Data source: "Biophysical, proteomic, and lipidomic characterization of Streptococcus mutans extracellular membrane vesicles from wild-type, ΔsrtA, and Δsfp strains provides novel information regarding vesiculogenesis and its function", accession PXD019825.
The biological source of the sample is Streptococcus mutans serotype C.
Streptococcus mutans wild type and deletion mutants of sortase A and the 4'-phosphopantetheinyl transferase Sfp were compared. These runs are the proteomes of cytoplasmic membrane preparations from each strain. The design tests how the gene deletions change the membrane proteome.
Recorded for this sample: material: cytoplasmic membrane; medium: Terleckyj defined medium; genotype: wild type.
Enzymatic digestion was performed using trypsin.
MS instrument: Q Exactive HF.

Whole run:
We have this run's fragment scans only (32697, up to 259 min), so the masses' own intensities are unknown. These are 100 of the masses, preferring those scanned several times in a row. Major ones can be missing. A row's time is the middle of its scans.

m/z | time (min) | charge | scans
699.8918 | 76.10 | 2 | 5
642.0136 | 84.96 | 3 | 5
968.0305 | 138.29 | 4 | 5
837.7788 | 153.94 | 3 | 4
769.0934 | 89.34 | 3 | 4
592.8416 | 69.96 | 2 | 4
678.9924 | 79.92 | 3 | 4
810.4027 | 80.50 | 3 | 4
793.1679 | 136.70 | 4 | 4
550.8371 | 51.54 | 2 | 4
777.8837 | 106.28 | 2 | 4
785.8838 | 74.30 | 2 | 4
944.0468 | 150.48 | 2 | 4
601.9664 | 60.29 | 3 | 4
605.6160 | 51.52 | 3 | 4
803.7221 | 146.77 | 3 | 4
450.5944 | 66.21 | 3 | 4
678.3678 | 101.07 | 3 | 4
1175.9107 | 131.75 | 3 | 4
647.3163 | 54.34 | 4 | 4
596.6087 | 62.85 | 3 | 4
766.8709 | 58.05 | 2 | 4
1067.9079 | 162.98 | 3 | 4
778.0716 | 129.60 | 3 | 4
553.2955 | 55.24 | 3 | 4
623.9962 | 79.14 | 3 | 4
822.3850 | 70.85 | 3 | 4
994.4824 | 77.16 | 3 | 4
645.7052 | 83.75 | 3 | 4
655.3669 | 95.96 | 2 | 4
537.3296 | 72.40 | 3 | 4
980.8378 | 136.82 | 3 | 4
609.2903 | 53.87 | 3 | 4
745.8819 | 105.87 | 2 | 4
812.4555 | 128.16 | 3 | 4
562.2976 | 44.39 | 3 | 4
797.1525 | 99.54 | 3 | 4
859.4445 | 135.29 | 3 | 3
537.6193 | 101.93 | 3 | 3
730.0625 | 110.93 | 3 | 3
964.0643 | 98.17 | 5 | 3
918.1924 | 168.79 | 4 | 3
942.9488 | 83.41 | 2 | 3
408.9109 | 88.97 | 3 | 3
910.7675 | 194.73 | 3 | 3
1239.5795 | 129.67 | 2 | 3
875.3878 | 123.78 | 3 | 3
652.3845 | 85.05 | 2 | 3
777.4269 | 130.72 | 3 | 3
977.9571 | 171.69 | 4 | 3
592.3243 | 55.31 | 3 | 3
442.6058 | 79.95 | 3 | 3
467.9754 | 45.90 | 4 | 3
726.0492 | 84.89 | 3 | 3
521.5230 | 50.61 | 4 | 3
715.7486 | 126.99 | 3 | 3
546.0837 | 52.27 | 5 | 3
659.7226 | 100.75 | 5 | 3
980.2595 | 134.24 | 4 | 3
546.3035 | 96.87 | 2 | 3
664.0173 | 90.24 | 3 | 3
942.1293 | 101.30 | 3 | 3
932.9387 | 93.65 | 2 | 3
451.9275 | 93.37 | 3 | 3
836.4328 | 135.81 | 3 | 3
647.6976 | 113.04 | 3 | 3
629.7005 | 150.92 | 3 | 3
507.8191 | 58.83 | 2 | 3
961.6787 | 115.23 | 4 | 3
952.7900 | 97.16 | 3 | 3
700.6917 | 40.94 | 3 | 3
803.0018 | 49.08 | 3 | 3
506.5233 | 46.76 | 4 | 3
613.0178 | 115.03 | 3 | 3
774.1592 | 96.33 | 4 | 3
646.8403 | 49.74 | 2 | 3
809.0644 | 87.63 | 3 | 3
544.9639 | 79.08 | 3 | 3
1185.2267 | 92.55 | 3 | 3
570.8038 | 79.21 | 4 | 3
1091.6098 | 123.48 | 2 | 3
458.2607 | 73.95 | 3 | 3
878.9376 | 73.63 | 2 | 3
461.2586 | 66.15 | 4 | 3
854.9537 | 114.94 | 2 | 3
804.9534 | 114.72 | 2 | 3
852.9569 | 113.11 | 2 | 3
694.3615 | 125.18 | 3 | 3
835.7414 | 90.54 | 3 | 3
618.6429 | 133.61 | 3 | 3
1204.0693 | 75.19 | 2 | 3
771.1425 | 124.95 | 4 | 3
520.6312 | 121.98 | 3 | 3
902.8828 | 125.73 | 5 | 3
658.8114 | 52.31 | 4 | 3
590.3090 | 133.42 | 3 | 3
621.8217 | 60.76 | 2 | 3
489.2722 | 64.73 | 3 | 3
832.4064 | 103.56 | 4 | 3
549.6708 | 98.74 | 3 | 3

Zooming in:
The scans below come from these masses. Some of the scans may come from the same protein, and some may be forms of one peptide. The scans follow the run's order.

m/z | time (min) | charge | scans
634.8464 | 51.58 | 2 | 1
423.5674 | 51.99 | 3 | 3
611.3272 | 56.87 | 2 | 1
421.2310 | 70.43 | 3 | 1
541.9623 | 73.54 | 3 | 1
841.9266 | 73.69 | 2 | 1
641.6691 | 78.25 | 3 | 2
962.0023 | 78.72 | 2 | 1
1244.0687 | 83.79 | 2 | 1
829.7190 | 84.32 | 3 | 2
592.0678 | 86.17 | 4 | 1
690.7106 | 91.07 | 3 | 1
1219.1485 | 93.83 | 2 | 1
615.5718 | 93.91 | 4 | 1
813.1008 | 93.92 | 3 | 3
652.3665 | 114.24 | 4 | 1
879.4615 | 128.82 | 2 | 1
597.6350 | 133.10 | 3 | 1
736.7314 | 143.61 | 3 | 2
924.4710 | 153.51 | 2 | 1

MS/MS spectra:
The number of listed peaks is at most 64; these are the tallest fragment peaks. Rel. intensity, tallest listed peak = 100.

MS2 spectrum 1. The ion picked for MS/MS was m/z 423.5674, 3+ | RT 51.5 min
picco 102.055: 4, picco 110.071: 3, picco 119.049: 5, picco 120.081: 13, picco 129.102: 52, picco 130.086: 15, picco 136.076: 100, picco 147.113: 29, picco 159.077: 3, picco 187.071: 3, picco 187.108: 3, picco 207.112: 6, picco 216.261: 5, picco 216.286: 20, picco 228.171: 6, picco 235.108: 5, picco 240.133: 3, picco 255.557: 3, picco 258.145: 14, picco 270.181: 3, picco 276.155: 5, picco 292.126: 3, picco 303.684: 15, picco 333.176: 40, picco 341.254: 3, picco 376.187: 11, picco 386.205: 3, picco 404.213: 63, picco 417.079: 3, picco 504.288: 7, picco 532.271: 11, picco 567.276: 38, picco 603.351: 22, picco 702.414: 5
Identified fragments: 147.113 [y1] | 276.155 [y2] | 333.176 [y3] | 404.213 [y4] | 567.276 [y5] | 228.171 [b2] | 341.254 [b3] | 603.351 [b5] | 702.414 [b6] | 129.102 [y1-H2O] | 130.086 [y1-NH3] | 258.145 [y2-H2O] | 386.205 [y4-H2O] | 159.077 [internal GE-CO] | 187.071 [internal GE] | 207.112 [internal YA-CO] | 235.108 [internal YA] | 292.126 [internal YAG] | 376.187 [internal LFD] | 102.055 [imm. E] | 120.081 [imm. F] | 136.076 [imm. Y]
Suggested sequence: VKLFDVYAGEK, probability 99%

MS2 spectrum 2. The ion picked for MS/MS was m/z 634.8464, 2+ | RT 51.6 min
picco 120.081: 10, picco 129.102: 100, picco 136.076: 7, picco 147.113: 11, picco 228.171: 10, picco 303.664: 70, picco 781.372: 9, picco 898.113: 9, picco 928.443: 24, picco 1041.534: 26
Identified fragments: 147.113 [y1] | 781.372 [y7] | 928.443 [y8] | 1041.534 [y9] | 228.171 [b2] | 129.102 [y1-H2O] | 120.081 [imm. F] | 136.076 [imm. Y]
Suggested sequence: VKLFDVYAGEK, probability 90%

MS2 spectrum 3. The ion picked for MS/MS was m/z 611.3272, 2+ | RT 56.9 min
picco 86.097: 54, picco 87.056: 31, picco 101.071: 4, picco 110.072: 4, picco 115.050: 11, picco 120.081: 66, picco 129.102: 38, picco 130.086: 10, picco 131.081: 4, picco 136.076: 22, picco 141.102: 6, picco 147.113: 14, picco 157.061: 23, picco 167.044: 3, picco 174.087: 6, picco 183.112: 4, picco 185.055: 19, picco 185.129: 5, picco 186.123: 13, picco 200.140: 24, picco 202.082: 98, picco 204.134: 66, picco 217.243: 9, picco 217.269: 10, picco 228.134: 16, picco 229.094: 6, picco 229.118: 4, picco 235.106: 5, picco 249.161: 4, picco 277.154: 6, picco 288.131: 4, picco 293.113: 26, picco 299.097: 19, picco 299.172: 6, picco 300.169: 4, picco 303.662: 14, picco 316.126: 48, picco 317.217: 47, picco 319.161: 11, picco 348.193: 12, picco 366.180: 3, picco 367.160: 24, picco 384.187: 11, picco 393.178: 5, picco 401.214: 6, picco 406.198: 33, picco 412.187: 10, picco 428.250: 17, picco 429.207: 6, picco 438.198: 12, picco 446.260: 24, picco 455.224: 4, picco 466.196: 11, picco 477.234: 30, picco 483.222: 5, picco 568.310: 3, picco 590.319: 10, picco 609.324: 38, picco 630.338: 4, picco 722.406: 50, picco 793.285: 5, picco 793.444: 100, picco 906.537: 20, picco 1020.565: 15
Identified fragments: 147.113 [y1] | 204.134 [y2] | 317.217 [y3] | 446.260 [y4] | 609.324 [y5] | 722.406 [y6] | 793.444 [y7] | 906.537 [y8] | 1020.565 [y9] | 202.082 [b2] | 316.126 [b3] | 429.207 [b4] | 129.102 [y1-H2O] | 130.086 [y1-NH3] | 186.123 [y2-H2O] | 428.250 [y4-H2O] | 185.055 [b2-NH3] | 299.097 [b3-NH3] | 483.222 [b5-NH3] | 174.087 [a2] | 288.131 [a3] | 401.214 [a4] | 185.129 [internal LA] | 200.140 [internal NL-CO] | 228.134 [internal NL] | 229.094 [internal NN] | 249.161 [internal LY-CO] | 277.154 [internal LY] | 293.113 [internal YE] | 299.172 [internal NLA] | 348.193 [internal ALY] | 406.198 [internal LYE] | 477.234 [internal ALYE] | 86.097 [imm. L/I] | 87.056 [imm. N] | 136.076 [imm. Y]
Suggested sequence: SNNLALYEIGK, probability 99%

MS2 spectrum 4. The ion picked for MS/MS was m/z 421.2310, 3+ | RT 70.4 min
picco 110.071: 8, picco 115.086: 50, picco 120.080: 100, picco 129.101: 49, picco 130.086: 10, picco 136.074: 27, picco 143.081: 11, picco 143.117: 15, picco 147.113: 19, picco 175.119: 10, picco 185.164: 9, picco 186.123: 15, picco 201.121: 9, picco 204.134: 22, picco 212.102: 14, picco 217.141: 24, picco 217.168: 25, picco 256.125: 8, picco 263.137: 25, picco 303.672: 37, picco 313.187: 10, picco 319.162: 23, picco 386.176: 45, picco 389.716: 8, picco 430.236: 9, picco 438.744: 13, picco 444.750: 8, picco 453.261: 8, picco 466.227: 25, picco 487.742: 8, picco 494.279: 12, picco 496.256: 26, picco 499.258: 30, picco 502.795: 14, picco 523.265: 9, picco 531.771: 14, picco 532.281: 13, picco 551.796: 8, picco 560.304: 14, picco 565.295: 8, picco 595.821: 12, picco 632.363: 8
Identified fragments: 147.113 [y1] | 204.134 [y2] | 319.162 [y3] | 466.227 [y4] | 565.295 [y5] | 313.187 [b3] | 129.101 [y1-H2O] | 130.086 [y1-NH3] | 186.123 [a2] | 120.080 [imm. F]
Suggested sequence: NVVLEAAVFDGK, probability 99%

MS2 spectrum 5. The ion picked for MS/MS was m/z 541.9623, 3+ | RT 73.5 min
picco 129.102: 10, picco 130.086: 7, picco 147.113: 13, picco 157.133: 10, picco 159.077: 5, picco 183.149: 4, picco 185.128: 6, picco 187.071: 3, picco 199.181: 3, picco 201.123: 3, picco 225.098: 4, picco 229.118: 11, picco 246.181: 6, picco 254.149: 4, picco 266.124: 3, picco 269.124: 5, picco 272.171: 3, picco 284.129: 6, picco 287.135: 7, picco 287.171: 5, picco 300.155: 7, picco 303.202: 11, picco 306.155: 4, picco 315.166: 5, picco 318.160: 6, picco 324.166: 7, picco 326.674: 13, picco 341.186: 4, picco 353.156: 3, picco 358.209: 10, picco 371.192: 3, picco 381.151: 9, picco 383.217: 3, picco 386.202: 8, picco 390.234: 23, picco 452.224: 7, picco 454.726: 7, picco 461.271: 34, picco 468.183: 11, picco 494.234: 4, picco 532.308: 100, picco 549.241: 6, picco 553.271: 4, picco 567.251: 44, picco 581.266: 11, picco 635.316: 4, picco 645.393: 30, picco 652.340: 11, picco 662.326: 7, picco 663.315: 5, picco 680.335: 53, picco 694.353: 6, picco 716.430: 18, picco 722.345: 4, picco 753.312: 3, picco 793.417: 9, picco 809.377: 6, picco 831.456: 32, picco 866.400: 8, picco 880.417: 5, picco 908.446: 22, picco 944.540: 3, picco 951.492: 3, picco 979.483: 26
Identified fragments: 147.113 [y1] | 246.181 [y2] | 303.202 [y3] | 390.234 [y4] | 461.271 [y5] | 532.308 [y6] | 645.393 [y7] | 716.430 [y8] | 831.456 [y9] | 944.540 [y10] | 324.166 [b3] | 452.224 [b4] | 567.251 [b5] | 284.129 [b5^2+] | 680.335 [b6] | 793.417 [b7] | 908.446 [b8] | 454.726 [b8^2+] | 979.483 [b9] | 129.102 [y1-H2O] | 130.086 [y1-NH3] | 306.155 [b3-H2O] | 549.241 [b5-H2O] | 662.326 [b6-H2O] | 663.315 [b6-NH3] | 652.340 [b13-H2O^2+] | 951.492 [a9] | 157.133 [internal AI-CO] | 159.077 [internal AS] | 185.128 [internal AI] | 187.071 [internal DA] | 201.123 [internal DI-CO] | 225.098 [internal SH] | 229.118 [internal DI] | 266.124 [internal HQ] | 287.135 [internal AASG] | 300.155 [internal LDA] | 315.166 [internal ASGV] | 353.156 [internal SHQ] | 371.192 [internal DAIA] | 381.151 [internal HQD] | 468.183 [internal SHQD] | 494.234 [internal HQDI]
Suggested sequence: VSHQDILDAIAASGVK, probability 99%

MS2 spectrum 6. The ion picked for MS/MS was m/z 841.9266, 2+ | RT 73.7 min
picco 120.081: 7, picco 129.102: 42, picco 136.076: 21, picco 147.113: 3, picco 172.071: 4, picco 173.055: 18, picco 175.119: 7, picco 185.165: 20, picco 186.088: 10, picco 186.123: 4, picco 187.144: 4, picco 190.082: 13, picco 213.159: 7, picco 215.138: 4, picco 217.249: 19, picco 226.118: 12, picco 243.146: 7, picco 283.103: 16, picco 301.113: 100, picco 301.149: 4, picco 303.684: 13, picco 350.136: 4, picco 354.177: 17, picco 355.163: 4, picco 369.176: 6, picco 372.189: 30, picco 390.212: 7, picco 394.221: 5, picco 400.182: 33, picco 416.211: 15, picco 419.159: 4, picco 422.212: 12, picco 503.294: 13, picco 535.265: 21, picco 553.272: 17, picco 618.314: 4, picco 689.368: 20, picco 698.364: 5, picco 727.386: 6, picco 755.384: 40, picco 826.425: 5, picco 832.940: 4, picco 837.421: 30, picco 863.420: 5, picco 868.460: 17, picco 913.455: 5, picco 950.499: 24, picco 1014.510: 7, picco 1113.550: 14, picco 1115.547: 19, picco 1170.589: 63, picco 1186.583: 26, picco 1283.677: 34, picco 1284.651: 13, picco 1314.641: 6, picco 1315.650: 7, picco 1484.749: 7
Identified fragments: 416.211 [y4] | 553.272 [y5] | 837.421 [y8] | 950.499 [y9] | 1170.589 [y11] | 1283.677 [y12] | 173.055 [b2] | 301.113 [b3] | 400.182 [b4] | 301.149 [y3-H2O] | 535.265 [y5-H2O] | 283.103 [b3-H2O] | 372.189 [a4] | 185.165 [internal VI-CO] | 186.088 [internal GQ] | 213.159 [internal VI] | 226.118 [internal PQ] | 422.212 [internal GQVH] | 136.076 [imm. Y]
Suggested sequence: DGQVIGYLGQVHPQTA, probability 99%

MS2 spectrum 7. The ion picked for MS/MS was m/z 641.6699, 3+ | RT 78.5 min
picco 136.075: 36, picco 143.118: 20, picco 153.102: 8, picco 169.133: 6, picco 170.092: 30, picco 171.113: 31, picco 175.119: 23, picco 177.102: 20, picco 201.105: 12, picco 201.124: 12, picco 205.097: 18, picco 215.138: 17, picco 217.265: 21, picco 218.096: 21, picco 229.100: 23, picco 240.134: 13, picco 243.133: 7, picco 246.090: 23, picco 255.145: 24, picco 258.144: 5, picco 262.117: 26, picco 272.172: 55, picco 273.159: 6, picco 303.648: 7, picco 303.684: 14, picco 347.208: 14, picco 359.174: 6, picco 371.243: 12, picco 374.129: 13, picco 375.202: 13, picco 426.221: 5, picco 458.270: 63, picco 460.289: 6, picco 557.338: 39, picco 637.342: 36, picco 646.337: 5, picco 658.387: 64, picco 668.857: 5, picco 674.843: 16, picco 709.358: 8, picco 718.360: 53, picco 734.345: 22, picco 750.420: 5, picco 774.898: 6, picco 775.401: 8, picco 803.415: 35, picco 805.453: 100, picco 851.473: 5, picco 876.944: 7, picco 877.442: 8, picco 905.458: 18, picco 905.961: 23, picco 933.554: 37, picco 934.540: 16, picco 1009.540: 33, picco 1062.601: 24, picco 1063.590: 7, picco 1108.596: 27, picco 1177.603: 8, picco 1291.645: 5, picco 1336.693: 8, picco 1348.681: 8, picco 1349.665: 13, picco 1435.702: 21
Identified fragments: 175.119 [y1] | 272.172 [y2] | 371.243 [y3] | 458.270 [y4] | 557.338 [y5] | 658.387 [y6] | 805.453 [y7] | 933.554 [y8] | 1062.601 [y9] | 1177.603 [y10] | 1291.645 [y11] | 646.337 [y11^2+] | 1348.681 [y12] | 674.843 [y12^2+] | 1435.702 [y13] | 718.360 [y13^2+] | 774.898 [y14^2+] | 803.415 [y15^2+] | 876.944 [y16^2+] | 905.458 [y17^2+] | 171.113 [b2] | 375.202 [b4] | 255.145 [y2-NH3] | 709.358 [y13-H2O^2+] | 153.102 [b2-H2O] | 143.118 [a2] | 347.208 [a4] | 177.102 [internal GF-CO] | 201.124 [internal LS] | 205.097 [internal GF] | 240.134 [internal EK-H2O] | 258.144 [internal EK] | 262.117 [internal GFG] | 374.129 [internal SGND] | 775.401 [y14^2+ isotope] | 877.442 [y16^2+ isotope] | 905.961 [y17^2+ isotope]
Suggested sequence: LGFGLSGNDEKFTVSVPR, probability 99%
Looks chimeric with: NMIEVPMVGTTIPHEVR [z=3] - 246.090 [b2] | 359.174 [b3] | 637.342 [y5] | 750.420 [y6] | 851.473 [y7] | 1009.540 [y9] | 1336.693 [y12]

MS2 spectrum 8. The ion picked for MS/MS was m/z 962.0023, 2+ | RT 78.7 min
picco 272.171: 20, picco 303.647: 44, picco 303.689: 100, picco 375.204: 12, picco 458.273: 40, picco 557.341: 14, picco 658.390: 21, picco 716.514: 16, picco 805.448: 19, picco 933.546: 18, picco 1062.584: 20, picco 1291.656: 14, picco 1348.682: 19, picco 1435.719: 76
The same neutral mass as scan 7, in a different charge state and at about the same time. The peaks in common include that scan's y5, y6, y7, y8, y9, y11, y12 and y13.
Identified fragments: 272.171 [y2] | 458.273 [y4] | 557.341 [y5] | 658.390 [y6] | 805.448 [y7] | 933.546 [y8] | 1062.584 [y9] | 1291.656 [y11] | 1348.682 [y12] | 1435.719 [y13] | 375.204 [b4]
Suggested sequence: LGFGLSGNDEKFTVSVPR, probability 99%

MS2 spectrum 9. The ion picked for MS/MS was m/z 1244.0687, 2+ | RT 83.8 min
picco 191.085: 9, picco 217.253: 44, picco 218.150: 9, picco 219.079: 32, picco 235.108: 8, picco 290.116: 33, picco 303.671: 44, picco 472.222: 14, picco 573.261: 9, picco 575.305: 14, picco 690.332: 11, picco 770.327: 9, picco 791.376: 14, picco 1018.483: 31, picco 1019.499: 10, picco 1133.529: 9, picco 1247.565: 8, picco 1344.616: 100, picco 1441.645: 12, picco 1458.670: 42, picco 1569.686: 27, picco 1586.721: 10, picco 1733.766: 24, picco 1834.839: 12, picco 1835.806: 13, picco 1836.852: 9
Identified fragments: 218.150 [y2] | 575.305 [y5] | 690.332 [y6] | 791.376 [y7] | 1133.529 [y10] | 1247.565 [y11] | 1344.616 [y12] | 1458.670 [y13] | 1586.721 [y14] | 1834.839 [y16] | 219.079 [b2] | 290.116 [b3] | 1441.645 [y13-NH3] | 1569.686 [y14-NH3] | 191.085 [a2] | 235.108 [internal AY]
Suggested sequence: SMAYSLTFQNPNDNLTDEEVAK, probability 99%

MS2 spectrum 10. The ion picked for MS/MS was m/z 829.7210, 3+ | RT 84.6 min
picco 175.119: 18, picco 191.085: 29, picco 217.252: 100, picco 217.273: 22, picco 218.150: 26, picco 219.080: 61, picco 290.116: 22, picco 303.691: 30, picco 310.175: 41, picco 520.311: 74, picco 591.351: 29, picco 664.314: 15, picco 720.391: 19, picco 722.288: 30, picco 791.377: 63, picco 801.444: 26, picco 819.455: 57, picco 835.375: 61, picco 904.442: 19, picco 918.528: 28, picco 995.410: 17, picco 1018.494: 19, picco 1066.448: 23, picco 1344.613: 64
Same neutral mass as scan 9, in a different charge state. Shared peaks include that scan's b2, b3, y2, y7 and y12.
Identified fragments: 218.150 [y2] | 791.377 [y7] | 1018.494 [y9] | 1344.613 [y12] | 219.080 [b2] | 290.116 [b3] | 664.314 [y12-NH3^2+] | 191.085 [a2]
Suggested sequence: SMAYSLTFQNPNDNLTDEEVAK, probability 90%

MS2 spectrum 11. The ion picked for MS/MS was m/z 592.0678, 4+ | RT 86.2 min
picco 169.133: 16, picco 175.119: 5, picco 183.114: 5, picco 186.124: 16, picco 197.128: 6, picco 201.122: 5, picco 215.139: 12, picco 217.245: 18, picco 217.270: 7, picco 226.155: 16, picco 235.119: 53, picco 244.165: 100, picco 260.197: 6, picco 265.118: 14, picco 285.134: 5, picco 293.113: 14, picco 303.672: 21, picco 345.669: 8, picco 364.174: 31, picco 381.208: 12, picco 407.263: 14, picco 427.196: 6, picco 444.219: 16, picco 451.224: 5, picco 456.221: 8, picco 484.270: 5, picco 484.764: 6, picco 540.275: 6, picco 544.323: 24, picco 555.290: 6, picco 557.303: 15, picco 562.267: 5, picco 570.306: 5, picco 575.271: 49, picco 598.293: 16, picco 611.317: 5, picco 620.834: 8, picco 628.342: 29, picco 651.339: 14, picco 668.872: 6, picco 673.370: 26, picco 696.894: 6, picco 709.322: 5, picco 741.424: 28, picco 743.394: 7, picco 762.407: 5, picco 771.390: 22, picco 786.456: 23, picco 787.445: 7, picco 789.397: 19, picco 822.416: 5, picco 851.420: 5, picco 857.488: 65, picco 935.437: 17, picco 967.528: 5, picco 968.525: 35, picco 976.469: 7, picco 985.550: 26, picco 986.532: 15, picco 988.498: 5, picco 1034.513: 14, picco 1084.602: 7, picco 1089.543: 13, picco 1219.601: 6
Identified fragments: 244.165 [y2] | 935.437 [y8] | 1034.513 [y9] | 444.219 [b4] | 557.303 [b5] | 628.342 [b6] | 741.424 [b7] | 226.155 [y2-H2O] | 427.196 [b4-NH3] | 540.275 [b5-NH3] | 611.317 [b6-NH3]
Suggested sequence: KSNNLALYEIGKVFEQTADPK, probability 90%
Looks chimeric with: HPFGPGPVQALEHFLK [z=3] - 235.119 [b2] | 260.197 [y2] | 407.263 [y3] | 544.323 [y4] | 673.370 [y5] | 857.488 [y7] | 985.550 [y8] | 988.498 [b10]

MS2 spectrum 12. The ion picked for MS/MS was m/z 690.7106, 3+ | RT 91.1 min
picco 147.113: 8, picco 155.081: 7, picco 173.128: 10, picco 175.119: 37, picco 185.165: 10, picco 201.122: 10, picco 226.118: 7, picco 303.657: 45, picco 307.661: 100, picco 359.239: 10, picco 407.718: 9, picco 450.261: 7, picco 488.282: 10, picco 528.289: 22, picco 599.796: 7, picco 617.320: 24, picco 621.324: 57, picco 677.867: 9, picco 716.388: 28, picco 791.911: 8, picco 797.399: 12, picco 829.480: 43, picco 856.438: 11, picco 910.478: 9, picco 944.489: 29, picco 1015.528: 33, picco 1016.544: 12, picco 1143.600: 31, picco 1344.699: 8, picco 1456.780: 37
Identified fragments: 175.119 [y1] | 359.239 [y3] | 488.282 [y4] | 617.320 [y5] | 716.388 [y6] | 829.480 [y7] | 944.489 [y8] | 1015.528 [y9] | 1143.600 [y10] | 1456.780 [y13] | 307.661 [b4^2+] | 407.718 [b6^2+] | 528.289 [b8^2+] | 621.324 [b10^2+] | 677.867 [b11^2+] | 791.911 [b13^2+] | 856.438 [b14^2+] | 797.399 [b6-NH3] | 910.478 [b7-NH3] | 173.128 [internal IS-CO] | 201.122 [internal IS]
Suggested sequence: RRWDISIQADLVEEIAR, probability 99%

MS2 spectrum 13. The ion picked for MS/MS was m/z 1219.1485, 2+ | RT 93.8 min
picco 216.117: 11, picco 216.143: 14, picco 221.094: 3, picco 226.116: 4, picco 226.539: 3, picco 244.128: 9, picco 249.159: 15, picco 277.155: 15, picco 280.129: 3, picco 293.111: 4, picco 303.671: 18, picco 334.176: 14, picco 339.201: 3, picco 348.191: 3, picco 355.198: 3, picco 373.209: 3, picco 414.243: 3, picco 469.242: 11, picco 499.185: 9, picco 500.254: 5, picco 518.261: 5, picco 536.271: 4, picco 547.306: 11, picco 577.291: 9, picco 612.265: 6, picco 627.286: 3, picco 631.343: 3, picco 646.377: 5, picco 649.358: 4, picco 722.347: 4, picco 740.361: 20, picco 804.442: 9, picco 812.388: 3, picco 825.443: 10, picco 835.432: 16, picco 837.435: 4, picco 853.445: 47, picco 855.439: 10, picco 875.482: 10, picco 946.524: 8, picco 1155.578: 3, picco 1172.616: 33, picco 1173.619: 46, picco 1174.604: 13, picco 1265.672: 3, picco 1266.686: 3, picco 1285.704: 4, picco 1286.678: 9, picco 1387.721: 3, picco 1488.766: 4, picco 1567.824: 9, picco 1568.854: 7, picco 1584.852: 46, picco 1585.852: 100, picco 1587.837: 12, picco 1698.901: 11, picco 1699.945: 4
Identified fragments: 547.306 [y5] | 646.377 [y6] | 804.442 [y8] | 875.482 [y9] | 946.524 [y10] | 1172.616 [y12] | 1285.704 [y13] | 1584.852 [y16] | 277.155 [b2] | 334.176 [b3] | 612.265 [b5] | 740.361 [b6] | 853.445 [b7] | 1265.672 [b11] | 1155.578 [y12-NH3] | 1567.824 [y16-NH3] | 722.347 [b6-H2O] | 835.432 [b7-H2O] | 837.435 [b16-NH3^2+] | 249.159 [a2] | 221.094 [internal YG] | 244.128 [internal DK] | 499.185 [internal YGYD] | 1173.619 [y12 isotope] | 1266.686 [b11 isotope]
Suggested sequence: IYGYDKLPTTLPEAAGTVGELTK, probability 99%

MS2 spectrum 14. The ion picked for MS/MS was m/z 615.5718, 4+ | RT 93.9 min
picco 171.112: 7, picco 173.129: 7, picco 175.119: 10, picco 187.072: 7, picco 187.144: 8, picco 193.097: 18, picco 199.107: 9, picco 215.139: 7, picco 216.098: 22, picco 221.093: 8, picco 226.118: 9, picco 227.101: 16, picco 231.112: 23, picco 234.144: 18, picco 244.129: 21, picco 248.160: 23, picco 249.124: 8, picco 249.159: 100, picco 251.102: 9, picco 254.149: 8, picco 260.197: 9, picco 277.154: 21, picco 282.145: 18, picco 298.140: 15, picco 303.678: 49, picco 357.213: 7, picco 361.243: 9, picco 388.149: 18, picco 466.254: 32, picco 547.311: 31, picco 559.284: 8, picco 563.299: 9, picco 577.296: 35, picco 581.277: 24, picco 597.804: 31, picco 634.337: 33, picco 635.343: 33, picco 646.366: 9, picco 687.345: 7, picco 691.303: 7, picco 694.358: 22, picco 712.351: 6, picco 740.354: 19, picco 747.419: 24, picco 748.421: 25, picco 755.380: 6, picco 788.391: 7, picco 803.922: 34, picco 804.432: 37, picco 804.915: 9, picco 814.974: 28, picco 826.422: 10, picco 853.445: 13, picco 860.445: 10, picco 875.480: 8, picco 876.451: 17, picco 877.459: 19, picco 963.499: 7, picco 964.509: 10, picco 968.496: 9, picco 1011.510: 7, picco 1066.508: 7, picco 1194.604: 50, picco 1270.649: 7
Relative to scan 13, this peptide measures about 21.98 Da heavier. Shared peaks include scan 13's b2, b6, b7, y5, y6, y8 and y9. Moved by the same mass: that scan's y12 to 1194.604.
Identified fragments: 248.160 [y2] | 361.243 [y3] | 547.311 [y5] | 646.366 [y6] | 747.419 [y7] | 804.432 [y8] | 875.480 [y9] | 1194.604 [y12] | 597.804 [y12^2+] | 755.380 [y15^2+] | 803.922 [y16^2+] | 860.445 [y17^2+] | 277.154 [b2] | 740.354 [b6] | 853.445 [b7] | 249.159 [a2] | 357.213 [internal DKL]
Suggested sequence: IYGYDKLPTTLPEAAGTVGELTK with a sodium ion in place of a proton (+21.982 Da); the site is not settled, probability 90%

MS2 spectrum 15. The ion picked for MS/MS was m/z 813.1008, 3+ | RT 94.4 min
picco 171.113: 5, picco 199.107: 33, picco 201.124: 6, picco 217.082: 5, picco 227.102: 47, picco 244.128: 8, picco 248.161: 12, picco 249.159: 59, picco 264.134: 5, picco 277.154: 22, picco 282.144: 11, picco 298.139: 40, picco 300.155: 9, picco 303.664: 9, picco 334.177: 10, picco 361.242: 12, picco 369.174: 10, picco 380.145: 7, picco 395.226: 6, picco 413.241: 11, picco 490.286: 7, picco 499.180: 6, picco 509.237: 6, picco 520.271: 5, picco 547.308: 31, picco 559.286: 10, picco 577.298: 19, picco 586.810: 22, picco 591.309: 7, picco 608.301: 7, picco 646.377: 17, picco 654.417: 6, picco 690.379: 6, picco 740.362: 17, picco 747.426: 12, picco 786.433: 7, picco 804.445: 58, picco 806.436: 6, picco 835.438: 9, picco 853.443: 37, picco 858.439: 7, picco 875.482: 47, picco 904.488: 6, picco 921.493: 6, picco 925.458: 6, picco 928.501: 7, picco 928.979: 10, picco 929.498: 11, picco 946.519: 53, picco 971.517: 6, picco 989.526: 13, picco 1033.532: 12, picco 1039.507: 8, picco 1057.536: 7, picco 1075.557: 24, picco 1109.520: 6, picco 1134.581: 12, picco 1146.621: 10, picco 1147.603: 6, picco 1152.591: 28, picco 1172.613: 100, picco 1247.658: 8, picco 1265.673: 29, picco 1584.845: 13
Same neutral mass as scan 13, at another charge. Shared peaks include scan 13's b11, y5, y6, y8, y9, y10, y12 and y16.
Identified fragments: 248.161 [y2] | 361.242 [y3] | 490.286 [y4] | 547.308 [y5] | 646.377 [y6] | 747.426 [y7] | 804.445 [y8] | 875.482 [y9] | 946.519 [y10] | 1075.557 [y11] | 1172.613 [y12] | 586.810 [y12^2+] | 1584.845 [y16] | 277.154 [b2] | 334.177 [b3] | 740.362 [b6] | 853.443 [b7] | 1152.591 [b10] | 1265.673 [b11] | 786.433 [y8-H2O] | 928.501 [y10-H2O] | 929.498 [y10-NH3] | 835.438 [b7-H2O] | 1033.532 [b9-H2O] | 1134.581 [b10-H2O] | 1247.658 [b11-H2O] | 249.159 [a2] | 171.113 [internal PT-CO] | 199.107 [internal PT] | 201.124 [internal TV] | 227.102 [internal PE] | 244.128 [internal DK] | 282.144 [internal PTT-H2O] | 298.139 [internal PEA] | 300.155 [internal PTT] | 369.174 [internal PEAA] | 413.241 [internal LPTT] | 499.180 [internal YGYD]
Suggested sequence: IYGYDKLPTTLPEAAGTVGELTK, probability 99%

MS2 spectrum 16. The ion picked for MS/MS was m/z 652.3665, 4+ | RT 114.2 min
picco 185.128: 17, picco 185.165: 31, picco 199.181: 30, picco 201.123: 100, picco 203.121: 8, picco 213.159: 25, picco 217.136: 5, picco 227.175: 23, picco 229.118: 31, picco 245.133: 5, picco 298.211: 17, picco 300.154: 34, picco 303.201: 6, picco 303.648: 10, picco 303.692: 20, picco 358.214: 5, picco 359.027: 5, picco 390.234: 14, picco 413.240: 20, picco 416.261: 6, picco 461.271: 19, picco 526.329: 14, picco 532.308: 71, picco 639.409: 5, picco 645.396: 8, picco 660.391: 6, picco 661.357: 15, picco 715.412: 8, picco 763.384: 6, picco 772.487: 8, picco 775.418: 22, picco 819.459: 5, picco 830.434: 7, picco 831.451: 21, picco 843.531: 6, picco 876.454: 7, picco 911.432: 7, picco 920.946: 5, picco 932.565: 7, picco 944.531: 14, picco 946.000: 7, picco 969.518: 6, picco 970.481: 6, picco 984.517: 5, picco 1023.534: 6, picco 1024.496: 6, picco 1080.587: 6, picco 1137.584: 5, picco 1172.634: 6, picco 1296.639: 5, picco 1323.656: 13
Against scan 5, this peptide measures about 982.57 Da heavier. Shared peaks include that scan's y3, y4, y5, y6, y7, y9 and y10. Moved by the same mass, divided by the ion's charge: that scan's b5^2+ to 775.418 (b14^2+ here), b8^2+ to 946.000 (b17^2+ here).
Identified fragments: 303.201 [y3] | 390.234 [y4] | 461.271 [y5] | 532.308 [y6] | 645.396 [y7] | 831.451 [y9] | 944.531 [y10] | 1172.634 [y12] | 984.517 [y19^2+] | 229.118 [b2] | 300.154 [b3] | 413.240 [b4] | 526.329 [b5] | 639.409 [b6] | 775.418 [b14^2+] | 946.000 [b17^2+] | 201.123 [a2] | 185.128 [internal IA] | 199.181 [internal LL-CO] | 227.175 [internal LL] | 298.211 [internal IAL]
Suggested sequence: DIALLLSEKVSHQDILDAIAASGVK, probability 99%

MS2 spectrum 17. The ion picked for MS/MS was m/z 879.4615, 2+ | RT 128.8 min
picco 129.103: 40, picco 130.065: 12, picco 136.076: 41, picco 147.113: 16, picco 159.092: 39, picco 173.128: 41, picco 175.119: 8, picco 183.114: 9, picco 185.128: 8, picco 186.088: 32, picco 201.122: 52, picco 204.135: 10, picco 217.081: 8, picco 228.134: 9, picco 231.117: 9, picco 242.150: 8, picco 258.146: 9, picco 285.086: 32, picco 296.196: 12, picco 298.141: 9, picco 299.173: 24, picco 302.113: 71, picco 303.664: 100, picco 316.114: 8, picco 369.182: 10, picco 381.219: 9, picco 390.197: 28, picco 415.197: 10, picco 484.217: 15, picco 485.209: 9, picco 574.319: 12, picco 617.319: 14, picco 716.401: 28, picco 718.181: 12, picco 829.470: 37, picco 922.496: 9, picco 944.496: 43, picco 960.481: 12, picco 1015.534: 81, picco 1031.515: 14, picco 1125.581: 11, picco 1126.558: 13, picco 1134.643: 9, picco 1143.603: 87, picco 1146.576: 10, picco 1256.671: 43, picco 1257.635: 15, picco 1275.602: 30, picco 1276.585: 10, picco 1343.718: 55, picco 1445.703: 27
Against scan 12, this peptide measures about 312.20 Da lighter. The peaks in common include that scan's y1, y5, y6, y7, y8, y9 and y10.
Identified fragments: 175.119 [y1] | 617.319 [y5] | 716.401 [y6] | 829.470 [y7] | 944.496 [y8] | 1015.534 [y9] | 1143.603 [y10] | 1256.671 [y11] | 1343.718 [y12] | 302.113 [b2] | 415.197 [b3] | 1125.581 [y10-H2O] | 1126.558 [y10-NH3] | 484.217 [b4-H2O] | 173.128 [internal IS-CO] | 183.114 [internal IS-H2O] | 185.128 [internal IA] | 201.122 [internal IS] | 242.150 [internal IQ] | 159.092 [imm. W]
Suggested sequence: WDISIQADLVEEIAR, probability 99%

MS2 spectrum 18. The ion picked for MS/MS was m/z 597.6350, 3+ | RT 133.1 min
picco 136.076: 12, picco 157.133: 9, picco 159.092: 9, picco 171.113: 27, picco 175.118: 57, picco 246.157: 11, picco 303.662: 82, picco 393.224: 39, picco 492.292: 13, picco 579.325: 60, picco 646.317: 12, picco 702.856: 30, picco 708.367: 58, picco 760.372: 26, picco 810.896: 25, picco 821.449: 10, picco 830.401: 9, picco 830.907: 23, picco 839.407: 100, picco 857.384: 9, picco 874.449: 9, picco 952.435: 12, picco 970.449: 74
Identified fragments: 175.118 [y1] | 246.157 [y2] | 393.224 [y3] | 492.292 [y4] | 579.325 [y5] | 708.367 [y6] | 821.449 [y7] | 646.317 [y11^2+] | 702.856 [y12^2+] | 760.372 [y13^2+] | 810.896 [y14^2+] | 839.407 [y15^2+] | 171.113 [b2] | 970.449 [b9] | 830.401 [y15-H2O^2+] | 952.435 [b9-H2O]
Suggested sequence: LGTDLVFSDIESVFAR and a sodium ion in place of a proton (+21.982 Da), position not fixed by the fragments, probability 90%

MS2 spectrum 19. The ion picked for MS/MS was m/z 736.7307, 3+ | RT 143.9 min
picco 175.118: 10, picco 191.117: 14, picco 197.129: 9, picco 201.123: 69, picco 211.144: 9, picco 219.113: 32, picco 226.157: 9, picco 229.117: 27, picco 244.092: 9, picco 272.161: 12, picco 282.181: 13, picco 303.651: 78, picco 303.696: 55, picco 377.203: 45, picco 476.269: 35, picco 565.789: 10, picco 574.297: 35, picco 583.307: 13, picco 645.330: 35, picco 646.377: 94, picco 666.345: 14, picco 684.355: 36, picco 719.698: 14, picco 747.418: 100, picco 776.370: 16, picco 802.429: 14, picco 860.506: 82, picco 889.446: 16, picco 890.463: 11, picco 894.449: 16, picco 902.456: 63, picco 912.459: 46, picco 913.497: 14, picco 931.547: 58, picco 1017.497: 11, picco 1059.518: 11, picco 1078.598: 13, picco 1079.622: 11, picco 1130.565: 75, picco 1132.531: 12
Identified fragments: 377.203 [y3] | 476.269 [y4] | 646.377 [y6] | 747.418 [y7] | 860.506 [y8] | 931.547 [y9] | 1078.598 [y10] | 229.117 [b2] | 583.307 [b5] | 912.459 [b8] | 1059.518 [b9] | 1130.565 [b10] | 565.789 [b10^2+] | 894.449 [b8-H2O] | 201.123 [a2] | 191.117 [internal FA-CO] | 211.144 [internal LP] | 219.113 [internal FA] | 272.161 [internal LTG] | 684.355 [internal PKEIDT]
Suggested sequence: DLPKEIDTFAFALTGLVTEK, probability 99%

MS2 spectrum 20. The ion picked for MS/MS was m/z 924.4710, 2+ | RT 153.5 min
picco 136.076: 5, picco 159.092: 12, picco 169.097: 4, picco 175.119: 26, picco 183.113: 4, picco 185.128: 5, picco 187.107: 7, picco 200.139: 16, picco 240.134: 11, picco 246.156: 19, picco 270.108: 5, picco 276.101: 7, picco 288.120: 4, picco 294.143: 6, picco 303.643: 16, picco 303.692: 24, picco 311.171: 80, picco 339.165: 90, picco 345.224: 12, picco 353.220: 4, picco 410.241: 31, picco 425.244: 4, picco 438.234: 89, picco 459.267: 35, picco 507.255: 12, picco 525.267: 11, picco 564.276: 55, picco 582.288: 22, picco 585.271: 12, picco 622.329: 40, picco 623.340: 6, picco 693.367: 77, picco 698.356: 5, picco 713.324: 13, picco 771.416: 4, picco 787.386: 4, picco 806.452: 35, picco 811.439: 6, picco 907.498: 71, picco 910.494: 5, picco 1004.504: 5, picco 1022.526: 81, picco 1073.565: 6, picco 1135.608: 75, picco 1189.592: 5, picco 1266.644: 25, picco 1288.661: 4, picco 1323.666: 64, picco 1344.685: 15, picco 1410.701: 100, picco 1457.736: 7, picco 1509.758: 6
Identified fragments: 175.119 [y1] | 246.156 [y2] | 345.224 [y3] | 459.267 [y4] | 622.329 [y5] | 693.367 [y6] | 806.452 [y7] | 907.498 [y8] | 1022.526 [y9] | 1135.608 [y10] | 1266.644 [y11] | 1323.666 [y12] | 1410.701 [y13] | 1509.758 [y14] | 339.165 [b3] | 438.234 [b4] | 525.267 [b5] | 582.288 [b6] | 713.324 [b7] | 507.255 [b5-H2O] | 564.276 [b6-H2O] | 311.171 [a3] | 410.241 [a4] | 169.097 [internal VS-H2O] | 185.128 [internal IA] | 187.107 [internal VS] | 276.101 [internal SGM] | 136.076 [imm. Y]
Suggested sequence: [Gln->pyro-Glu]-QNIVSGMLDTIAYNVAR, probability 99%

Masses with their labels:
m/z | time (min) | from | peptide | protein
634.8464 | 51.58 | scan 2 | VKLFDVYAGEK | pheT
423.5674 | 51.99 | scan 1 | VKLFDVYAGEK | pheT
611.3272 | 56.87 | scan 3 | SNNLALYEIGK | pheT
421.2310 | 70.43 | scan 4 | NVVLEAAVFDGK | pheT
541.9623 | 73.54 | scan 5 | VSHQDILDAIAASGVK | pheT
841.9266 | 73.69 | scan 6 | DGQVIGYLGQVHPQTA | pheT
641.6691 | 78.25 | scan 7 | LGFGLSGNDEKFTVSVPR | pheT
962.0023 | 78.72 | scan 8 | LGFGLSGNDEKFTVSVPR | pheT
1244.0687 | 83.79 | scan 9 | SMAYSLTFQNPNDNLTDEEVAK | pheT
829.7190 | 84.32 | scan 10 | SMAYSLTFQNPNDNLTDEEVAK | pheT
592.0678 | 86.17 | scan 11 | KSNNLALYEIGKVFEQTADPK | pheT
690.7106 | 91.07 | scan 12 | RRWDISIQADLVEEIAR | pheT
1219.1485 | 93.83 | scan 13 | IYGYDKLPTTLPEAAGTVGELTK | pheT
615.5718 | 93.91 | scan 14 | IYGYDKLPTTLPEAAGTVGELTK with a sodium ion in place of a proton (+21.982 Da) (unlocalised) | pheT
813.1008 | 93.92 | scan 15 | IYGYDKLPTTLPEAAGTVGELTK | pheT
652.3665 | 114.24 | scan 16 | DIALLLSEKVSHQDILDAIAASGVK | pheT
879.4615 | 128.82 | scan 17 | WDISIQADLVEEIAR | pheT
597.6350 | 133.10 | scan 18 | LGTDLVFSDIESVFAR and a sodium ion in place of a proton (+21.982 Da), position not fixed by the fragments | pheT
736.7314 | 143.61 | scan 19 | DLPKEIDTFAFALTGLVTEK | pheT
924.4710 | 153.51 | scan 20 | [Gln->pyro-Glu]-QNIVSGMLDTIAYNVAR | pheT

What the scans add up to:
- Scans 1, 2, 3, 4, 5, 6, 7, 8, 9, 10, 11, 12, 13, 14, 15, 16, 17, 18, 19 and 20: 15 peptides of Phenylalanine--tRNA ligase beta subunit (pheT, Q8CWX2). These scans cover residues 336-347, 422-495, 552-589, 591-610, 661-676, 716-740, 745-755 and 762-783 of its 801 residues.